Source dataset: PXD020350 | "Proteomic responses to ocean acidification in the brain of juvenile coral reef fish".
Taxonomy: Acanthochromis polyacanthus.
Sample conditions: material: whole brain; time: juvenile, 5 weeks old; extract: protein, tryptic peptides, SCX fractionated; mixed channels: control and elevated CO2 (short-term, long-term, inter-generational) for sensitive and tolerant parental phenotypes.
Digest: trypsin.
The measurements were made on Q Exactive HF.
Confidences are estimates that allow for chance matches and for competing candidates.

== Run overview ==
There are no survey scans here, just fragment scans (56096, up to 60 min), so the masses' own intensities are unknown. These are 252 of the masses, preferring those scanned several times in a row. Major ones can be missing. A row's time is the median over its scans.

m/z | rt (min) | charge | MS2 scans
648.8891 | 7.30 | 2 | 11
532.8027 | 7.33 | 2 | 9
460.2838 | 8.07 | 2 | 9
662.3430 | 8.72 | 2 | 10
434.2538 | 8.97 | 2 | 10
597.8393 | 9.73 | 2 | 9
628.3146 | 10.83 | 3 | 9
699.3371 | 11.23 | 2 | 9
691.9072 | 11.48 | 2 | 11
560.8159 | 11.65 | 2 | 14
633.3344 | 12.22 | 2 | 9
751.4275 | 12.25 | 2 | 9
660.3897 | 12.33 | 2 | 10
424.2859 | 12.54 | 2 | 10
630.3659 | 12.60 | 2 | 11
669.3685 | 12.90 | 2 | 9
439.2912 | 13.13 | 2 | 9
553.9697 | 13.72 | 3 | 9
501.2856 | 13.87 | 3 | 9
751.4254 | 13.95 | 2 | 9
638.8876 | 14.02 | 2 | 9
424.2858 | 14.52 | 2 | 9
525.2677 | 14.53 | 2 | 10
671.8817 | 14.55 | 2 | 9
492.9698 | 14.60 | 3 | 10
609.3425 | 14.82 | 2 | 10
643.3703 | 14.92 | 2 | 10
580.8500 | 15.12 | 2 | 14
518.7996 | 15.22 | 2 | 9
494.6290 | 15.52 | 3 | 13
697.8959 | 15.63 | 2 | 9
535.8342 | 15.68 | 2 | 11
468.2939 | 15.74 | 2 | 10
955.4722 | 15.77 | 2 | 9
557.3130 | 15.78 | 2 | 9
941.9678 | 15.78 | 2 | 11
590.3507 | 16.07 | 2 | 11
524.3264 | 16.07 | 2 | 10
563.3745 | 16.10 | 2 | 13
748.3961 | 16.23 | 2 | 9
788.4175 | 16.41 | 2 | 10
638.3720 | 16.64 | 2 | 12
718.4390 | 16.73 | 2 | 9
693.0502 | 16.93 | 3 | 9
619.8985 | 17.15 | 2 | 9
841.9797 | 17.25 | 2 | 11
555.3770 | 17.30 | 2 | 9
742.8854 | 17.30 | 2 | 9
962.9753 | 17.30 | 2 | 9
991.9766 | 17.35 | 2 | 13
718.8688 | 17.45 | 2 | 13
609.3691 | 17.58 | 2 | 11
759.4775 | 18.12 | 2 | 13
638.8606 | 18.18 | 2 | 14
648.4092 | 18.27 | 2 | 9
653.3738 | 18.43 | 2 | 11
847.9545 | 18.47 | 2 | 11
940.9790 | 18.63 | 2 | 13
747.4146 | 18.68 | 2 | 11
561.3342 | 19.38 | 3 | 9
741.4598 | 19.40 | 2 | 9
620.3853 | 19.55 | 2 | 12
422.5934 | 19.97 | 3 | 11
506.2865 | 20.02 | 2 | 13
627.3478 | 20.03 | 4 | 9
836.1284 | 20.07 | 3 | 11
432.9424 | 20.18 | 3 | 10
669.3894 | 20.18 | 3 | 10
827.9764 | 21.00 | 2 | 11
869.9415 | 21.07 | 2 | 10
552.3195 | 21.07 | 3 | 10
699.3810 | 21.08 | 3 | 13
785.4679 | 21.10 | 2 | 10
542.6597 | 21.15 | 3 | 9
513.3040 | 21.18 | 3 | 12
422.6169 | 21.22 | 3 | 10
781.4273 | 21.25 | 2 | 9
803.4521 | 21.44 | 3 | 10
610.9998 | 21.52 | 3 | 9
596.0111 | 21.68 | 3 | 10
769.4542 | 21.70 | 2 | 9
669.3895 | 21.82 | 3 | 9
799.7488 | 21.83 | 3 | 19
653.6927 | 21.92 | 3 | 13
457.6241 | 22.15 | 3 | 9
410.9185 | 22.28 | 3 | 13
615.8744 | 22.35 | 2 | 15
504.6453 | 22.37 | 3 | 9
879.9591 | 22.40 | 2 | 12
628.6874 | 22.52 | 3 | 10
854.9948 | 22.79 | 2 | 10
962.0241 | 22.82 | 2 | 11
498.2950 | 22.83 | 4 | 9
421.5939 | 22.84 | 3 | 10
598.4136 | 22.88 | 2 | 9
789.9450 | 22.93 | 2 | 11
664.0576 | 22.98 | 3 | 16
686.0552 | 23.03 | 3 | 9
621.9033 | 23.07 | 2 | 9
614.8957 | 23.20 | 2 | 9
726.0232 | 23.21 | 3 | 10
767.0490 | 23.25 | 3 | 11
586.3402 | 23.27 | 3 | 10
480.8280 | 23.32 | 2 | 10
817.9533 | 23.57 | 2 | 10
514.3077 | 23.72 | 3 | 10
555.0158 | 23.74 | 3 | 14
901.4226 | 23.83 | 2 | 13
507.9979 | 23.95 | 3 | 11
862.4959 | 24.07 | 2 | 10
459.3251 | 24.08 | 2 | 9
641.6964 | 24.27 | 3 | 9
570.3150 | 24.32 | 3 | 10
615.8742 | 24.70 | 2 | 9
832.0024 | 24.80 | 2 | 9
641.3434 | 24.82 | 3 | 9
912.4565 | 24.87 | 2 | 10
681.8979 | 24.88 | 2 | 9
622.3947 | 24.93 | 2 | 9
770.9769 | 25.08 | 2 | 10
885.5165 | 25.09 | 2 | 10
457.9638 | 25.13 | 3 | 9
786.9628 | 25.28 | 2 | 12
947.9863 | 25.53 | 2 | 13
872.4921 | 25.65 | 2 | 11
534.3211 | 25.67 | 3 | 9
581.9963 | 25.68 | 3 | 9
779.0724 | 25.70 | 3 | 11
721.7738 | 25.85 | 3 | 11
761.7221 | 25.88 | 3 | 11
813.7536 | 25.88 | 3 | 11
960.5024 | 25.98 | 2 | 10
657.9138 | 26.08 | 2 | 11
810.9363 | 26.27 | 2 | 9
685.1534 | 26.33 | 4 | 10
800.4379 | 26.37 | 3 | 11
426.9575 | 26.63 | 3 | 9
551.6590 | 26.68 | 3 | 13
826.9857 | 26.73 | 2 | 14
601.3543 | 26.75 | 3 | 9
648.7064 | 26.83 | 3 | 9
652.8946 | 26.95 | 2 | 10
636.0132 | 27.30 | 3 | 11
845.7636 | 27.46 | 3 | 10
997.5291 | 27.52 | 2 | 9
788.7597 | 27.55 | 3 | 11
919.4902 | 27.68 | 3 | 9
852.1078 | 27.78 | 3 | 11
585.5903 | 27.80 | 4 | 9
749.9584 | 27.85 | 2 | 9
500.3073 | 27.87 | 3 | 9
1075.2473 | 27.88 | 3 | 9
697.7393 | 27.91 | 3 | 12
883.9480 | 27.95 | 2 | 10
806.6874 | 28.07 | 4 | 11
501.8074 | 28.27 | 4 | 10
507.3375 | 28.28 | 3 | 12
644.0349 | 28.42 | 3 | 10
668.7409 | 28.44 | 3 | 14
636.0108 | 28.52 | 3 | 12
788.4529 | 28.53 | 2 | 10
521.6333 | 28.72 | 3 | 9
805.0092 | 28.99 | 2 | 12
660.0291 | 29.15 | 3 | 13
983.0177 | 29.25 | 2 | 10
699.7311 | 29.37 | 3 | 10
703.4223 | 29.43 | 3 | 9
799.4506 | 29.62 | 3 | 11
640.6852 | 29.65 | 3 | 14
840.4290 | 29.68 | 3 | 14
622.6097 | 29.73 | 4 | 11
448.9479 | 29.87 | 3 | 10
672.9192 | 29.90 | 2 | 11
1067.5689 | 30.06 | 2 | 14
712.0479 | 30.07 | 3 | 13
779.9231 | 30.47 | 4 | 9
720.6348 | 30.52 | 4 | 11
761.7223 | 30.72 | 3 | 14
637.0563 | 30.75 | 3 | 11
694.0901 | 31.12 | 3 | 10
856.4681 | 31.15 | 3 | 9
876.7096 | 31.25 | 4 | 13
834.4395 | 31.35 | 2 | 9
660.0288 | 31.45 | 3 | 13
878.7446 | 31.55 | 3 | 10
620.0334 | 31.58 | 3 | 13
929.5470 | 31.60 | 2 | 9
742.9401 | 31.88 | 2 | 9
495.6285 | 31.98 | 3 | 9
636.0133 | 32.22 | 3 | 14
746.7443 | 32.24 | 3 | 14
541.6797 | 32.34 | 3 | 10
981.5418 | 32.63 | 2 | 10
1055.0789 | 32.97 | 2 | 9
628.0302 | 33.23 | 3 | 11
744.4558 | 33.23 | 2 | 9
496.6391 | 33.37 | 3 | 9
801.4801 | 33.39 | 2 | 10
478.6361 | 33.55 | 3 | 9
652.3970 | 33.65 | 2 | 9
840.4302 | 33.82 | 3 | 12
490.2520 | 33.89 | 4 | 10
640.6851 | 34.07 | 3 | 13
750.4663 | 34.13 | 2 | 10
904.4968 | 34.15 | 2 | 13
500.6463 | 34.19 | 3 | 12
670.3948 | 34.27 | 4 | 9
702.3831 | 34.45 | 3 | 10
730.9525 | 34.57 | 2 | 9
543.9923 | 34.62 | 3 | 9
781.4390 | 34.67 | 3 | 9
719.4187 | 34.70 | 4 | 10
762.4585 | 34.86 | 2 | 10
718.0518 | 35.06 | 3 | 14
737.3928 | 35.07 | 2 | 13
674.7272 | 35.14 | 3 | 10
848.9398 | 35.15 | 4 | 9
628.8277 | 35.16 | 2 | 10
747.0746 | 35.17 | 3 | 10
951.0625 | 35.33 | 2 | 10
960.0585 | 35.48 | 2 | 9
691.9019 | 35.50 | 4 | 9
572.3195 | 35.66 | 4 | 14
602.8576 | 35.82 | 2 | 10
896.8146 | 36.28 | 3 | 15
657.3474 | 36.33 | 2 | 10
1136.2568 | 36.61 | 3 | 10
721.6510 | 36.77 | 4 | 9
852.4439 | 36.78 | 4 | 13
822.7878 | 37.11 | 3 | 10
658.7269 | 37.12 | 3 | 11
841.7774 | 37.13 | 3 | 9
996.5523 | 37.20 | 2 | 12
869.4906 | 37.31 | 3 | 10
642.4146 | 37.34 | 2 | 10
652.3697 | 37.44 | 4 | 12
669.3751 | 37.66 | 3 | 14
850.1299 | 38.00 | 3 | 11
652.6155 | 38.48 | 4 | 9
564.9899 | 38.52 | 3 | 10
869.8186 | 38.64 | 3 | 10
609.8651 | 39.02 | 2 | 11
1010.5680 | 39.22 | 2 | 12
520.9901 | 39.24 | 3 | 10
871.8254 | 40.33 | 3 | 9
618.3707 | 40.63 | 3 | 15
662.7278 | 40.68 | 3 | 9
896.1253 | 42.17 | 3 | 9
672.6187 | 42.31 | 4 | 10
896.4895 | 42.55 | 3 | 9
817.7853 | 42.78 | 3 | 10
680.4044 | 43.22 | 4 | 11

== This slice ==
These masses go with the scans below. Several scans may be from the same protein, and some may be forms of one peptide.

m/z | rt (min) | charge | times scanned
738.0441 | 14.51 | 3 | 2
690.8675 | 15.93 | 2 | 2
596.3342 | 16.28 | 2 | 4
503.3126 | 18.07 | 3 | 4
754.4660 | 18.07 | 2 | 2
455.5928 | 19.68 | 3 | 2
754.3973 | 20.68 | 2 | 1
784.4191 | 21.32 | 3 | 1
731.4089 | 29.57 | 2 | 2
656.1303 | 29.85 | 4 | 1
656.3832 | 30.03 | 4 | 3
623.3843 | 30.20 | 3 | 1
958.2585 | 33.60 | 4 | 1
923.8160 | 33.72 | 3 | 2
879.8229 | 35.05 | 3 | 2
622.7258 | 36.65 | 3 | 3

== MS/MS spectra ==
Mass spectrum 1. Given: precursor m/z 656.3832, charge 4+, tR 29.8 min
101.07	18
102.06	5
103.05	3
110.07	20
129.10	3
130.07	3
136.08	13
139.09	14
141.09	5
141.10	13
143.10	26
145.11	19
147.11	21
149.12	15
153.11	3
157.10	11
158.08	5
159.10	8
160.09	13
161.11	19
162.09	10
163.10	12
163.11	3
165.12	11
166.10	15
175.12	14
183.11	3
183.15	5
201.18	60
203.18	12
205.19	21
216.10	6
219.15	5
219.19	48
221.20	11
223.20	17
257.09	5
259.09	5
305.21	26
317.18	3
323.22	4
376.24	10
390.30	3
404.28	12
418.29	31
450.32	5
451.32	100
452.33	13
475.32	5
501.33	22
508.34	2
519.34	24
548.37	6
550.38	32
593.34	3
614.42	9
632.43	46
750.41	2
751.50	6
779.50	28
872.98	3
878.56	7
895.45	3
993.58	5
What each peak is:
  101.07 imm(Q)
  102.06 imm(E)
  305.21 cleaved tag
  390.30 a1
  418.29 b1
  451.32 y1
  501.33 b2-18
  519.34 b2
  550.38 y2
  593.34 PRPLE internal
  614.42 b3-18
  632.43 b3
  751.50 a4
  779.50 b4
  872.98 y13^2+
  878.56 b5
  993.58 b6
Peptide: (+304.21)-LTLFVN(+0.98)GQPRPLESSQVK(+304.21), probable, 85%; alternatively other, unlikely, 15%

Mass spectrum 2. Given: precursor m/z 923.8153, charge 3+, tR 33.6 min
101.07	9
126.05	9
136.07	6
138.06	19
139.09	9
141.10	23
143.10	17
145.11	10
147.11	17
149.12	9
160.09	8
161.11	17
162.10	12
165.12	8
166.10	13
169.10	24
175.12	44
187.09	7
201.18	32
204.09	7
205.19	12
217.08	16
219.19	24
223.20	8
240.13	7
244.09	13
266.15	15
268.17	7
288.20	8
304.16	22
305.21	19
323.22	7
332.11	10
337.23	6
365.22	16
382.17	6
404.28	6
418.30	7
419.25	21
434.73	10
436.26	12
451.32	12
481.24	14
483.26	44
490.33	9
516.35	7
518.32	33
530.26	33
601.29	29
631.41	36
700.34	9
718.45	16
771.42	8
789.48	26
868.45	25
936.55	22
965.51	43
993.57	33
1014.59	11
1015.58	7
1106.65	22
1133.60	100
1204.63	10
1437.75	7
What each peak is:
  101.07 imm(Q)
  141.10 AP-28 internal
  169.10 AP internal
  175.12 y1
  217.08 SE internal
  240.13 APA internal
  244.09 DQ internal
  266.15 PAP internal
  268.17 PAV internal
  304.16 y2
  332.11 SED internal
  365.22 PPAV internal
  419.25 b1
  434.73 y8^2+
  483.26 y9^2+
  490.33 a2
  518.32 b2
  530.26 y4
  601.29 y5
  631.41 b3
  718.45 b4
  789.48 b5
  868.45 y8
  936.55 b6
  965.51 y9
  993.57 b7
  1106.65 b8
  1133.60 y11
  1204.63 y12
  1437.75 b11
Peptide: (+304.21)-NVISAFGLSEDQAPAPPAVAPEER, confident, 99%

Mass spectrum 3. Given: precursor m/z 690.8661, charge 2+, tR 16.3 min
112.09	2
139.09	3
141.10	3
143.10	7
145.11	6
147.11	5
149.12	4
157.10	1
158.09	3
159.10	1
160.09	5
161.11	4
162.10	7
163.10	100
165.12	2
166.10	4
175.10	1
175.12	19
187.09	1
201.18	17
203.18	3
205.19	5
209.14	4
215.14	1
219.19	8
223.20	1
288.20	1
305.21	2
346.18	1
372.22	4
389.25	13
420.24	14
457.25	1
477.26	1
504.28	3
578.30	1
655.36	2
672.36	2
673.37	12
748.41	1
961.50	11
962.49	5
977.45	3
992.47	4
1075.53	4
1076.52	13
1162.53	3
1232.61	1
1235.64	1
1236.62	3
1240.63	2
What each peak is:
  112.09 imm(R-17)
  158.09 y1-17
  175.12 y1
  288.20 y2
  305.21 cleaved tag
  372.22 y3-17
  389.25 y3
  420.24 b1
  477.26 b2
  504.28 y4
  578.30 b3
  748.41 b5
  961.50 y9
  992.47 b7
  1075.53 b8-18
Peptide: (+304.21)-DGTIGEDTIR, confident, 99%

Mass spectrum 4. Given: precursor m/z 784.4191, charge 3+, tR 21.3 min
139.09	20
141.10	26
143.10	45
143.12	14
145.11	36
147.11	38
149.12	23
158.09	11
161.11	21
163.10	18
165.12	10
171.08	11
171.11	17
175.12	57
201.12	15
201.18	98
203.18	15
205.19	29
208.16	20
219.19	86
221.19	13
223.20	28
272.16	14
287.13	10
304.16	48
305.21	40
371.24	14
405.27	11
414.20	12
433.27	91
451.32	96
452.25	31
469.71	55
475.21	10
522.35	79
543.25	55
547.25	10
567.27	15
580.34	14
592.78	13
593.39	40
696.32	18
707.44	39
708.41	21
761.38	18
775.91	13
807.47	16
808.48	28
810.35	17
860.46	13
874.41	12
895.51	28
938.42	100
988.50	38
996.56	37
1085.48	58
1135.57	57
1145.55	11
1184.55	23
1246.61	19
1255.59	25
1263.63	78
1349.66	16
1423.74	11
What each peak is: none made
Peptide: no confident match

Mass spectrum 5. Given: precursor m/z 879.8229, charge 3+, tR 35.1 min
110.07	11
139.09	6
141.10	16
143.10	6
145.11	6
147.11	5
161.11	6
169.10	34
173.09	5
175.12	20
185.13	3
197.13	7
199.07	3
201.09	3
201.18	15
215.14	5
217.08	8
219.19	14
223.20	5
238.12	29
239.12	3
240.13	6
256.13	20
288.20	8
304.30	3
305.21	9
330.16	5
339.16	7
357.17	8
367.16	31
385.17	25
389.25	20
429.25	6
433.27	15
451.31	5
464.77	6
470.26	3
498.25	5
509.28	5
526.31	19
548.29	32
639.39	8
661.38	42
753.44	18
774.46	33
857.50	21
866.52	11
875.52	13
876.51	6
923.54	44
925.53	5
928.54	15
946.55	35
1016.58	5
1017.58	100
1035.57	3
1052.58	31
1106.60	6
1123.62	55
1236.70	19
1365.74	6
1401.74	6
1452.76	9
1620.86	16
What each peak is:
  110.07 imm(H)
  141.10 AP-28 internal
  169.10 AP internal
  173.09 TA internal
  175.12 y1
  185.13 IA internal
  197.13 LT-18 internal
  199.07 SE-18 internal
  201.09 AE internal
  215.14 LT internal
  217.08 SE internal
  238.12 PAS-18 internal
  240.13 AAP internal
  256.13 PAS internal
  288.20 y2
  330.16 SEI internal
  385.17 PASE internal
  389.25 y3
  433.27 b1
  498.25 PASEI internal
  509.28 y4-17
  526.31 y4
  548.29 b2
  639.39 y5
  661.38 b3
  753.44 y6
  774.46 b4
  857.50 b5-18
  866.52 y7
  875.52 b5
  923.54 y8
  928.54 b6-18
  946.55 b6
  1017.58 b7
  1035.57 y9-17
  1052.58 y9
  1106.60 y10-17
  1123.62 y10
  1236.70 y11
  1365.74 y12
  1401.74 b11
  1452.76 y13
  1620.86 y15
Peptide: (+304.21)-QDLLTAAPASEIAEGLNLHTIR, confident, 99%

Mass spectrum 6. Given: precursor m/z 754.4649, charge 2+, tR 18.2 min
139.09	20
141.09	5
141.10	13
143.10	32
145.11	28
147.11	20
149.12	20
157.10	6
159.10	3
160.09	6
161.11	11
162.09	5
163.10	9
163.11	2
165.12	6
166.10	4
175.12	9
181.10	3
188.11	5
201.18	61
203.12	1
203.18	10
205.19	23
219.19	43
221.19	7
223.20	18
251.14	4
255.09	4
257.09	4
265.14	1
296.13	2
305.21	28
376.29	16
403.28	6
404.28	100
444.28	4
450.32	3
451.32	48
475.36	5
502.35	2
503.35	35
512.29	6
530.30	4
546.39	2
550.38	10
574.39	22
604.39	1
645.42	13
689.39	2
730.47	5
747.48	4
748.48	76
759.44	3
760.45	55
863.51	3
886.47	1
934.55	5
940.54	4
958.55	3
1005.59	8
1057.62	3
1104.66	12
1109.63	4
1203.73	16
What each peak is:
  305.21 cleaved tag
  376.29 a1
  404.28 b1
  451.32 y1
  475.36 a2
  503.35 b2
  546.39 a3
  550.38 y2
  574.39 b3
  645.42 b4
  730.47 y4-18
  748.48 y4
  760.45 b5
  863.51 y5
  934.55 y6
  940.54 b7-18
  958.55 b7
  1005.59 y7
  1057.62 b8
  1104.66 y8
Peptide: (+304.21)-VVAADPTVK(+304.21), confident, 99%

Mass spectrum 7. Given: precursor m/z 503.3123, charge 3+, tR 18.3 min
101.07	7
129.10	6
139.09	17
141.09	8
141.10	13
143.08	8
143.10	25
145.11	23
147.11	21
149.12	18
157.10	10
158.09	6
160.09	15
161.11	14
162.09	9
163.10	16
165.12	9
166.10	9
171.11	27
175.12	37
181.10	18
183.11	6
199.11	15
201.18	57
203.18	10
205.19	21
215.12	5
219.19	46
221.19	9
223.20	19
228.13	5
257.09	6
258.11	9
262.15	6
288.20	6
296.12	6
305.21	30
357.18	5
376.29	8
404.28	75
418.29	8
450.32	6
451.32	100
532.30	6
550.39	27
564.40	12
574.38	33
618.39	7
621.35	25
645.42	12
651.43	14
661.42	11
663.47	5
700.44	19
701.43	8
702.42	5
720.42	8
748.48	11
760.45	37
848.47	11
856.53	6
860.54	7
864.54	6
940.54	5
Same neutral mass as scan 6, in a different charge state and at about the same time. Shared peaks include that scan's b1, b3, b4, b5, y1, y2 and y4.
What each peak is:
  258.11 AAD internal
  305.21 cleaved tag
  357.18 VAAD internal
  404.28 b1
  451.32 y1
  550.39 y2
  574.38 b3
  645.42 b4
  651.43 y3
  748.48 y4
  760.45 b5
  940.54 b7-18
Peptide: (+304.21)-VVAADPTVK(+304.21), confident, 99%

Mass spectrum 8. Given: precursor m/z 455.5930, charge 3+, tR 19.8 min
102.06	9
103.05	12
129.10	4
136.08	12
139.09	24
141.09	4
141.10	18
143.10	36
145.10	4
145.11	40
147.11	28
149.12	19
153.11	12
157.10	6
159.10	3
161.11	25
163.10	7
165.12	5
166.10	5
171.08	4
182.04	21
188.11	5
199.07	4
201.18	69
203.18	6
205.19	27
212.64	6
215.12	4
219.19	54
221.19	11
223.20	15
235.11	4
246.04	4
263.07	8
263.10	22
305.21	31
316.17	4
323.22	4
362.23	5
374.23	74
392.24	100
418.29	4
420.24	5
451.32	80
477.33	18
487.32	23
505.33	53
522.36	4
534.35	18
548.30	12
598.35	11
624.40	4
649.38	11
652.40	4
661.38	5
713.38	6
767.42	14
What each peak is: none made
Peptide: no reliable match

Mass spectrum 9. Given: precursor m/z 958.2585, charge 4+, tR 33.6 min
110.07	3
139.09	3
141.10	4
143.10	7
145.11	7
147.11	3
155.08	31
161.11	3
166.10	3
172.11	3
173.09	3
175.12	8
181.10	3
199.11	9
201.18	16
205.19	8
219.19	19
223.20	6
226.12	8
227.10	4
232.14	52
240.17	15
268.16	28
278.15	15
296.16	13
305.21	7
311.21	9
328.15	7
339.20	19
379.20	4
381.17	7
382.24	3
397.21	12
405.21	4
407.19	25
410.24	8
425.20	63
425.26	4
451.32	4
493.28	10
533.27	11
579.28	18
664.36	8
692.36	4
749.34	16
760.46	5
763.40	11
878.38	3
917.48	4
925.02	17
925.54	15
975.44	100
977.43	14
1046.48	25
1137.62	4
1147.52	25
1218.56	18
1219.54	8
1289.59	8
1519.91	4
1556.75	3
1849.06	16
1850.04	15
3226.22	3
What each peak is:
  175.12 y1
  232.14 y2
  268.16 PGL internal
  278.15 PPT-18 internal
  296.16 PPT internal
  305.21 cleaved tag
  328.15 PTE internal
  339.20 PGLA internal
  397.21 EPGL internal
  410.24 PGLAA internal
  425.20 EPPT internal
  533.27 y5
  579.28 PPTEPG internal
  749.34 y7
  760.46 b8^2+
  878.38 y8
  925.02 b11^2+
  975.44 y9
  1046.48 y10
  1147.52 y11
  1218.56 y12
  1289.59 y13
  1519.91 b8
  1556.75 y16
  1849.06 b11
Peptide: (+304.21)-NK(+304.21)VNNLLDSLEPPTEPGLAATAPESESVDGR as its M+1 isotope, probable, 90%

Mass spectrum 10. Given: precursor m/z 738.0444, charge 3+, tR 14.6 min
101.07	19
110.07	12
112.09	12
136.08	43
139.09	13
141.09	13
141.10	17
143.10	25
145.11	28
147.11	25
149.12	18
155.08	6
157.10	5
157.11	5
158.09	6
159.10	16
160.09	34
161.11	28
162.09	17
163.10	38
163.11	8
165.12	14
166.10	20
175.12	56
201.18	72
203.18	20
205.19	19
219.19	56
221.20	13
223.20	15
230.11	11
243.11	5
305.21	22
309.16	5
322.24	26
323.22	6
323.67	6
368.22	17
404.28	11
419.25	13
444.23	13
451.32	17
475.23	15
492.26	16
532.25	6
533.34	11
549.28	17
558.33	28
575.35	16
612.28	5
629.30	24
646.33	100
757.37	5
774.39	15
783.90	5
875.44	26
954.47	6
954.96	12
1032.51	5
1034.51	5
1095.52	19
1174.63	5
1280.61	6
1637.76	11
What each peak is:
  101.07 imm(Q)
  112.09 imm(R-17)
  136.08 imm(Y)
  157.11 y1-18
  158.09 y1-17
  175.12 y1
  243.11 GQG internal
  305.21 cleaved tag
  309.16 PGPG internal
  323.67 y6^2+
  419.25 b1
  475.23 y4-17
  492.26 y4
  532.25 y5-17
  549.28 y5
  558.33 b2-17
  575.35 b2
  629.30 y6-17
  646.33 y6
  757.37 y7-17
  774.39 y7
  783.90 b11^2+
  875.44 y8
  1095.52 y10
  1174.63 b8
  1280.61 y12
  1637.76 y15
Peptide: (+304.21)-NRPPYGQGYTQPGPGYR, confident, 99%

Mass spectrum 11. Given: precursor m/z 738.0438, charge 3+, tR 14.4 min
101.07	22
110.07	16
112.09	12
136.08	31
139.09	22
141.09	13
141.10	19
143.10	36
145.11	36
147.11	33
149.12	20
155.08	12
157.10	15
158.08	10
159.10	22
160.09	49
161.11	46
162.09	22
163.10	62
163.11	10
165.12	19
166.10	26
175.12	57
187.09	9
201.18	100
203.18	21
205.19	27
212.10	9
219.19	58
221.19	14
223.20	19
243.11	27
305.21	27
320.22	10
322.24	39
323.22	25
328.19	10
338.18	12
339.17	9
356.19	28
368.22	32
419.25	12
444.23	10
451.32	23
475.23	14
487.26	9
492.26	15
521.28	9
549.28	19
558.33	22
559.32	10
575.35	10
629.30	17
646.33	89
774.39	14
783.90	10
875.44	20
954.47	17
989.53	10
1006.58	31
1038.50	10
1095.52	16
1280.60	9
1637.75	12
Same precursor as scan 10 and at about the same time. The peaks in common include scan 10's y4, y5, y6, y7, y8, y10, y12 and y15.
What each peak is:
  101.07 imm(Q)
  112.09 imm(R-17)
  136.08 imm(Y)
  175.12 y1
  212.10 GPG internal
  243.11 GQG internal
  305.21 cleaved tag
  328.19 b3-17^2+
  338.18 y2
  419.25 b1
  475.23 y4-17
  492.26 y4
  549.28 y5
  558.33 b2-17
  559.32 b7^2+
  575.35 b2
  629.30 y6-17
  646.33 y6
  774.39 y7
  783.90 b11^2+
  875.44 y8
  989.53 b6
  1038.50 y9
  1095.52 y10
  1280.60 y12
  1637.75 y15
Peptide: (+304.21)-NRPPYGQGYTQPGPGYR, confident, 99%

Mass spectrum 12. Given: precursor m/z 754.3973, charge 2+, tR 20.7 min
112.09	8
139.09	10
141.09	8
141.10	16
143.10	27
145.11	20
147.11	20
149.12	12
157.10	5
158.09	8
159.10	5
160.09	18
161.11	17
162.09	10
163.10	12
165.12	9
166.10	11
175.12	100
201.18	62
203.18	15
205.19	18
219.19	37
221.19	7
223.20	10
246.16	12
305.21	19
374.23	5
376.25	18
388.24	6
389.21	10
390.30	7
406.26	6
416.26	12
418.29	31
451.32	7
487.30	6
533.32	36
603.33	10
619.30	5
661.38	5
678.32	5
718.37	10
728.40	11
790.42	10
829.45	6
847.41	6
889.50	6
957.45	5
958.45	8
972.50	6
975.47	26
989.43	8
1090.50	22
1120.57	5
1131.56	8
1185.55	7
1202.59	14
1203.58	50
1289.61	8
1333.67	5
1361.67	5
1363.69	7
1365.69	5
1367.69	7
What each peak is:
  112.09 imm(R-17)
  158.09 y1-17
  175.12 y1
  305.21 cleaved tag
  389.21 y3
  390.30 a1
  418.29 b1
  533.32 b2
  619.30 y5
  661.38 b3
  718.37 y6
  790.42 b4
  847.41 y7
  889.50 b5
  957.45 y8-18
  958.45 y8-17
  975.47 y8
  1090.50 y9
  1333.67 b9
Peptide: (+304.21)-LDQEVTEVDR, confident, 99%

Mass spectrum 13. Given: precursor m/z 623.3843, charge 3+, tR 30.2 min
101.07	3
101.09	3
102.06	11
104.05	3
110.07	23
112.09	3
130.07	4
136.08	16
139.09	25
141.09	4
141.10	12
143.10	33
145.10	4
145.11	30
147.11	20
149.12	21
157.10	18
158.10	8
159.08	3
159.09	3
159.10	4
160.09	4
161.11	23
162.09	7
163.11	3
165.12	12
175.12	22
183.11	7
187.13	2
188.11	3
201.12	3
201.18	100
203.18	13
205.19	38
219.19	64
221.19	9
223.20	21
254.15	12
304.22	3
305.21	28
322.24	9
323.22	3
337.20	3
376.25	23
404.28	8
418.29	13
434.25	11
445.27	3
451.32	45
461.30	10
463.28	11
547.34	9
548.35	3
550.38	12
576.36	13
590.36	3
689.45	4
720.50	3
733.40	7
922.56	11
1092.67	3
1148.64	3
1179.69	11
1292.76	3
What each peak is:
  112.09 imm(R-17)
  175.12 y1
  305.21 cleaved tag
  376.25 b1
  445.27 b2-18
  463.28 b2
  576.36 b3
  590.36 y8^2+
  689.45 b4
  720.50 y3
  922.56 y5
  1092.67 y7
  1148.64 b9
  1179.69 y8
  1292.76 y9
Peptide: (+304.21)-ASLISAVSDK(+304.21)LR, probable, 90%

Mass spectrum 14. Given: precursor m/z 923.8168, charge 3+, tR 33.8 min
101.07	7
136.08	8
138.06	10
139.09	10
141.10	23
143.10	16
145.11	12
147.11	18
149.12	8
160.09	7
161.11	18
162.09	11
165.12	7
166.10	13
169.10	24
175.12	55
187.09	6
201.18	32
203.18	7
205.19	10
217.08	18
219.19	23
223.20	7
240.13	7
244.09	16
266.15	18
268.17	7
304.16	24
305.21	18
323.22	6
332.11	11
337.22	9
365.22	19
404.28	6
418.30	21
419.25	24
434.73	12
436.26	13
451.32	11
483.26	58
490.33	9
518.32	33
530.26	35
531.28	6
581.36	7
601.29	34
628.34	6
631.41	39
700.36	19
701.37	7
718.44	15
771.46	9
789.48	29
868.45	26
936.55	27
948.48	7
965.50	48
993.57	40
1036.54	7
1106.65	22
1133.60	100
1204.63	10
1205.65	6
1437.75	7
The same precursor as scan 2 and at about the same time. Shared peaks include that scan's y4, y5, y8, y8^2+, y9, y9^2+, y11 and y12.
What each peak is:
  101.07 imm(Q)
  141.10 AP-28 internal
  169.10 AP internal
  175.12 y1
  217.08 SE internal
  240.13 APA internal
  244.09 DQ internal
  266.15 PAP internal
  268.17 PAV internal
  304.16 y2
  305.21 cleaved tag
  332.11 SED internal
  365.22 PPAV internal
  419.25 b1
  434.73 y8^2+
  436.26 PPAVA internal
  483.26 y9^2+
  490.33 a2
  518.32 b2
  530.26 y4
  601.29 y5
  631.41 b3
  700.36 y6
  718.44 b4
  771.46 b5-18
  789.48 b5
  868.45 y8
  936.55 b6
  948.48 y9-17
  965.50 y9
  993.57 b7
  1036.54 y10
  1106.65 b8
  1133.60 y11
  1204.63 y12
  1437.75 b11
Peptide: (+304.21)-NVISAFGLSEDQAPAPPAVAPEER, confident, 99%

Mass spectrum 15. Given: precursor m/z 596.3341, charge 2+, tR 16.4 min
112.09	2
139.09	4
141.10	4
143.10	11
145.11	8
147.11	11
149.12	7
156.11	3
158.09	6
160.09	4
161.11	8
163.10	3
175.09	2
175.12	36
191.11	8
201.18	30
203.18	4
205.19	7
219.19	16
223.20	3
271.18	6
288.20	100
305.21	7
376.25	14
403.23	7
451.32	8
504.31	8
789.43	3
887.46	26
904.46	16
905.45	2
What each peak is:
  112.09 imm(R-17)
  158.09 y1-17
  175.12 y1
  271.18 y2-17
  288.20 y2
  305.21 cleaved tag
  376.25 b1
  403.23 y3
  504.31 b2
  789.43 b5
  904.46 b6
Peptide: (+304.21)-AQLGDDIR, confident, 98%

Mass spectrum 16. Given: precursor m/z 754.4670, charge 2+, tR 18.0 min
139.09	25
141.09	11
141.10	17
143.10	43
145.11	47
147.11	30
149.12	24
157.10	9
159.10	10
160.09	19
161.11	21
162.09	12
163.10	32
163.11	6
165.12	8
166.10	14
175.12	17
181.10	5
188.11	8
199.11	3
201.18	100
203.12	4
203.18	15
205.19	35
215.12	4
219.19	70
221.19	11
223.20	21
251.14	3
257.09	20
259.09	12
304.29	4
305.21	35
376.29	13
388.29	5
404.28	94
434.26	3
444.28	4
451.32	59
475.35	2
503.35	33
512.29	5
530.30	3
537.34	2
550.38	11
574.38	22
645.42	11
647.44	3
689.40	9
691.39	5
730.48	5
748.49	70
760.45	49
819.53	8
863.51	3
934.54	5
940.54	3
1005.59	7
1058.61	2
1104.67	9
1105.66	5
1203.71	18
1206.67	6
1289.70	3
Same precursor as scan 6 and at about the same time. Recurring here: that scan's b5, y1, y2, y4, y5, y6, y7 and y8.
What each peak is:
  305.21 cleaved tag
  376.29 a1
  404.28 b1
  451.32 y1
  475.35 a2
  503.35 b2
  550.38 y2
  574.38 b3
  645.42 b4
  730.48 y4-18
  748.49 y4
  760.45 b5
  863.51 y5
  934.54 y6
  940.54 b7-18
  1005.59 y7
  1104.67 y8
Peptide: (+304.21)-VVAADPTVK(+304.21), confident, 99%

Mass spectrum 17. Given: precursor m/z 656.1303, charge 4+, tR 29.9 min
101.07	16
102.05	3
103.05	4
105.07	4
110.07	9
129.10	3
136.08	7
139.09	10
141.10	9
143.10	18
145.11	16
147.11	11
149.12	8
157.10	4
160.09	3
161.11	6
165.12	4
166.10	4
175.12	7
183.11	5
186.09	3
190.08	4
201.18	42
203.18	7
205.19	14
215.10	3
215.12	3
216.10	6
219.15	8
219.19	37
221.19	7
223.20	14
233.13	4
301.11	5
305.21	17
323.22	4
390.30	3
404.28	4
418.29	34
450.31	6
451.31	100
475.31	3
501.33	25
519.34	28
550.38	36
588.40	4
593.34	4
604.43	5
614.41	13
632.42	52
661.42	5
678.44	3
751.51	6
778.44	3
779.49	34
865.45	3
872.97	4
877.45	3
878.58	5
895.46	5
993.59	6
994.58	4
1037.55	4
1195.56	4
Against scan 1, the neutral mass is about 1.01 Da lighter. Shared peaks include that scan's b1, b2, b3, b4, y1 and y2.
What each peak is:
  101.07 imm(Q)
  102.05 imm(E)
  186.09 GQ internal
  216.10 SQ internal
  305.21 cleaved tag
  390.30 a1
  418.29 b1
  451.31 y1
  501.33 b2-18
  519.34 b2
  550.38 y2
  593.34 PRPLE internal
  604.43 a3
  614.41 b3-18
  632.42 b3
  661.42 y3-17
  678.44 y3
  778.44 y11-17^2+
  779.49 b4
Peptide: (+304.21)-LTLFVNGQPRPLESSQVK(+304.21), probable, 90%

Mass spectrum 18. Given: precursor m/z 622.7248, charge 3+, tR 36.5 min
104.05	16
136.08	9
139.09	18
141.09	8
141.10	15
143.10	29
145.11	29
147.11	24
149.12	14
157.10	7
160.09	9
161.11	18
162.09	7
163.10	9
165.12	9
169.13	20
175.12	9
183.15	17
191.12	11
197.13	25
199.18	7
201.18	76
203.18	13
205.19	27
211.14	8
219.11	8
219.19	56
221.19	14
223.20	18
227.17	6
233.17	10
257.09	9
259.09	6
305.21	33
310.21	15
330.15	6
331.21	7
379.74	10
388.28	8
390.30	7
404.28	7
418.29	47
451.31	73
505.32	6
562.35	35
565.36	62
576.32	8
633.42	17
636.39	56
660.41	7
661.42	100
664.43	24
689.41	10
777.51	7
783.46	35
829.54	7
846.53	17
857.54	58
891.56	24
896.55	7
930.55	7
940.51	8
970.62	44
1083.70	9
What each peak is:
  157.10 GV internal
  169.13 VP-28 internal
  197.13 VP internal
  199.18 LI-28 internal
  219.11 FA internal
  227.17 LI internal
  305.21 cleaved tag
  310.21 PVL internal
  390.30 a1
  418.29 b1
  451.31 y1
  505.32 b2
  562.35 b3
  565.36 y2
  633.42 a4
  636.39 y3
  661.42 b4
  783.46 y4
  829.54 a6
  857.54 b6
  896.55 y5
  970.62 b7
  1083.70 b8
Peptide: (+304.21)-LSGVPVLIFANK(+304.21), confident, 99%

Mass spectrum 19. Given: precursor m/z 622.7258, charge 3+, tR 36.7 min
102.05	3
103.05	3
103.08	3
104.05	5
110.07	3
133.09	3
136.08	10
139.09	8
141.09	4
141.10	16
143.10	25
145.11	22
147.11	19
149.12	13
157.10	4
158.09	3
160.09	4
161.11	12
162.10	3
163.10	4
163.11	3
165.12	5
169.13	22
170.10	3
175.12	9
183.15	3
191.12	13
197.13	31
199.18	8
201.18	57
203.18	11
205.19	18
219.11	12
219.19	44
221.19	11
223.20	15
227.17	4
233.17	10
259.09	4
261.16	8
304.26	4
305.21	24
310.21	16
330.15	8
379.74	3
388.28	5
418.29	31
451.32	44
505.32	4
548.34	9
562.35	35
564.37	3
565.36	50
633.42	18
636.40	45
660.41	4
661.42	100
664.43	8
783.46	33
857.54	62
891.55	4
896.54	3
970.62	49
Same precursor as scan 18 and at about the same time. Shared peaks include scan 18's b4, b6, b7, y1, y2, y3, y4 and y5.
What each peak is:
  157.10 GV internal
  169.13 VP-28 internal
  191.12 FA-28 internal
  197.13 VP internal
  199.18 LI-28 internal
  219.11 FA internal
  227.17 LI internal
  233.17 IF-28 internal
  261.16 IF internal
  305.21 cleaved tag
  310.21 PVL internal
  418.29 b1
  451.32 y1
  505.32 b2
  562.35 b3
  565.36 y2
  633.42 a4
  636.40 y3
  661.42 b4
  783.46 y4
  857.54 b6
  896.54 y5
  970.62 b7
Peptide: (+304.21)-LSGVPVLIFANK(+304.21), confident, 99%

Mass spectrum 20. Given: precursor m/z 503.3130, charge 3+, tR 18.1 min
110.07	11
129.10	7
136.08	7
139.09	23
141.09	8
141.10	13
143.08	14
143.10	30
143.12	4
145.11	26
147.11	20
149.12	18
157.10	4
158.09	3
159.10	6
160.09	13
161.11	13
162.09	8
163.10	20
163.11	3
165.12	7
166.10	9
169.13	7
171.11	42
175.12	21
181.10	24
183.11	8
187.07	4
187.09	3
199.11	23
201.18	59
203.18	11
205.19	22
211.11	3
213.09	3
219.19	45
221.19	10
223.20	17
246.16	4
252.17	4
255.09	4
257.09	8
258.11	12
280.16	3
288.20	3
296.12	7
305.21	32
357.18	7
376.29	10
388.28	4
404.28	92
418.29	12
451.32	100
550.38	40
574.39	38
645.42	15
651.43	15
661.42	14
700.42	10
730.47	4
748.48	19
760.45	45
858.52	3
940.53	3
The same neutral mass as scan 6, in a different charge state and at about the same time. The peaks in common include that scan's b1, b3, b4, b5, y1, y2 and y4.
What each peak is:
  258.11 AAD internal
  305.21 cleaved tag
  357.18 VAAD internal
  376.29 a1
  404.28 b1
  451.32 y1
  550.38 y2
  574.39 b3
  645.42 b4
  651.43 y3
  730.47 y4-18
  748.48 y4
  760.45 b5
  940.53 b7-18
Peptide: (+304.21)-VVAADPTVK(+304.21), confident, 99%

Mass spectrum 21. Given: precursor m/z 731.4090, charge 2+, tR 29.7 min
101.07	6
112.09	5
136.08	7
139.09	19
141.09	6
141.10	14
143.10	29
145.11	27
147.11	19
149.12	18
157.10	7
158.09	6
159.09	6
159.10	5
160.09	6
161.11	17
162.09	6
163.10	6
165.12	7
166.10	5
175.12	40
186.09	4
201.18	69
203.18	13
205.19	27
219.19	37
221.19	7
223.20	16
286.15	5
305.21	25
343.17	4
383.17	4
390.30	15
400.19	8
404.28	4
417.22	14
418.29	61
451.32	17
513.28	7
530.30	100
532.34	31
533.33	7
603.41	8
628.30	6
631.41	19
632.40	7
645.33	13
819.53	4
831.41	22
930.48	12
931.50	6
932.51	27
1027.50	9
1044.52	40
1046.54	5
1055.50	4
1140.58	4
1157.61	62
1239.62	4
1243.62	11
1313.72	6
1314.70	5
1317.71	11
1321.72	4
What each peak is:
  101.07 imm(Q)
  112.09 imm(R-17)
  158.09 y1-17
  159.09 imm(W)
  175.12 y1
  186.09 GQ internal
  286.15 y2-17
  305.21 cleaved tag
  343.17 y3-17
  390.30 a1
  400.19 y4-17
  417.22 y4
  418.29 b1
  513.28 y5-17
  530.30 y5
  532.34 b2
  603.41 a3
  628.30 y6-17
  631.41 b3
  645.33 y6
  831.41 y7
  930.48 y8
  932.51 b5
  1027.50 y9-17
  1044.52 y9
Peptide: (+304.21)-LNVWDIGGQR, confident, 99%

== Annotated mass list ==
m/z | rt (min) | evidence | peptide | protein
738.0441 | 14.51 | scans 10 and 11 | (+304.21)-NRPPYGQGYTQPGPGYR | Trafficking from ER to golgi regulator (A0A3Q1FGV3)
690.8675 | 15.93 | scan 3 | (+304.21)-DGTIGEDTIR | Tumor susceptibility 101a (A0A3Q1FPW1)
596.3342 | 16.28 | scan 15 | (+304.21)-AQLGDDIR | Trafficking from ER to golgi regulator (A0A3Q1FGV3)
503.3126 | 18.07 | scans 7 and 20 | (+304.21)-VVAADPTVK(+304.21) | Trafficking from ER to golgi regulator (A0A3Q1FGV3)
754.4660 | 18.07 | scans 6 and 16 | (+304.21)-VVAADPTVK(+304.21) | Trafficking from ER to golgi regulator (A0A3Q1FGV3)
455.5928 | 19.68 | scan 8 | unlabelled | -
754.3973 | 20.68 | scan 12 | (+304.21)-LDQEVTEVDR | Tumor susceptibility 101a (A0A3Q1FPW1)
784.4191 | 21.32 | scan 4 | unlabelled | -
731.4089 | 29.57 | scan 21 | (+304.21)-LNVWDIGGQR | ARL3
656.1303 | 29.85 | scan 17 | (+304.21)-LTLFVNGQPRPLESSQVK(+304.21) | Trafficking from ER to golgi regulator (A0A3Q1FGV3)
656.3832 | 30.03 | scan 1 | (+304.21)-LTLFVN(+0.98)GQPRPLESSQVK(+304.21) | Trafficking from ER to golgi regulator (A0A3Q1FGV3)
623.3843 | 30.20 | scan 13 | (+304.21)-ASLISAVSDK(+304.21)LR | Tumor susceptibility 101a (A0A3Q1FPW1)
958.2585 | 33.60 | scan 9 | (+304.21)-NK(+304.21)VNNLLDSLEPPTEPGLAATAPESESVDGR as its M+1 isotope | Trafficking from ER to golgi regulator (A0A3Q1FGV3)
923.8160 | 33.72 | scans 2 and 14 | (+304.21)-NVISAFGLSEDQAPAPPAVAPEER | Trafficking from ER to golgi regulator (A0A3Q1FGV3)
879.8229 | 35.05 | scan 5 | (+304.21)-QDLLTAAPASEIAEGLNLHTIR | ARL3
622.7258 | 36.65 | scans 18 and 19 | (+304.21)-LSGVPVLIFANK(+304.21) | ARL3

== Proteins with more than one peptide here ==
- Scans 1, 2, 6, 7, 9, 10, 11, 14, 15, 16, 17 and 20: 6 peptides of Trafficking from ER to golgi regulator (A0A3Q1FGV3). These scans cover residues 15-22, 86-103, 114-144, 148-156, 181-204 and 392-408 of its 408 residues.
- Scans 3, 12 and 13: 3 peptides of Tumor susceptibility 101a (A0A3Q1FPW1). These scans cover residues 218-239 and 277-286 of its 390 residues.
- Scans 5, 18, 19 and 21: 3 peptides of ADP-ribosylation factor-like protein 3 (ARL3, A0A3Q1FWJ2). These scans cover residues 88-97 and 141-174 of its 207 residues.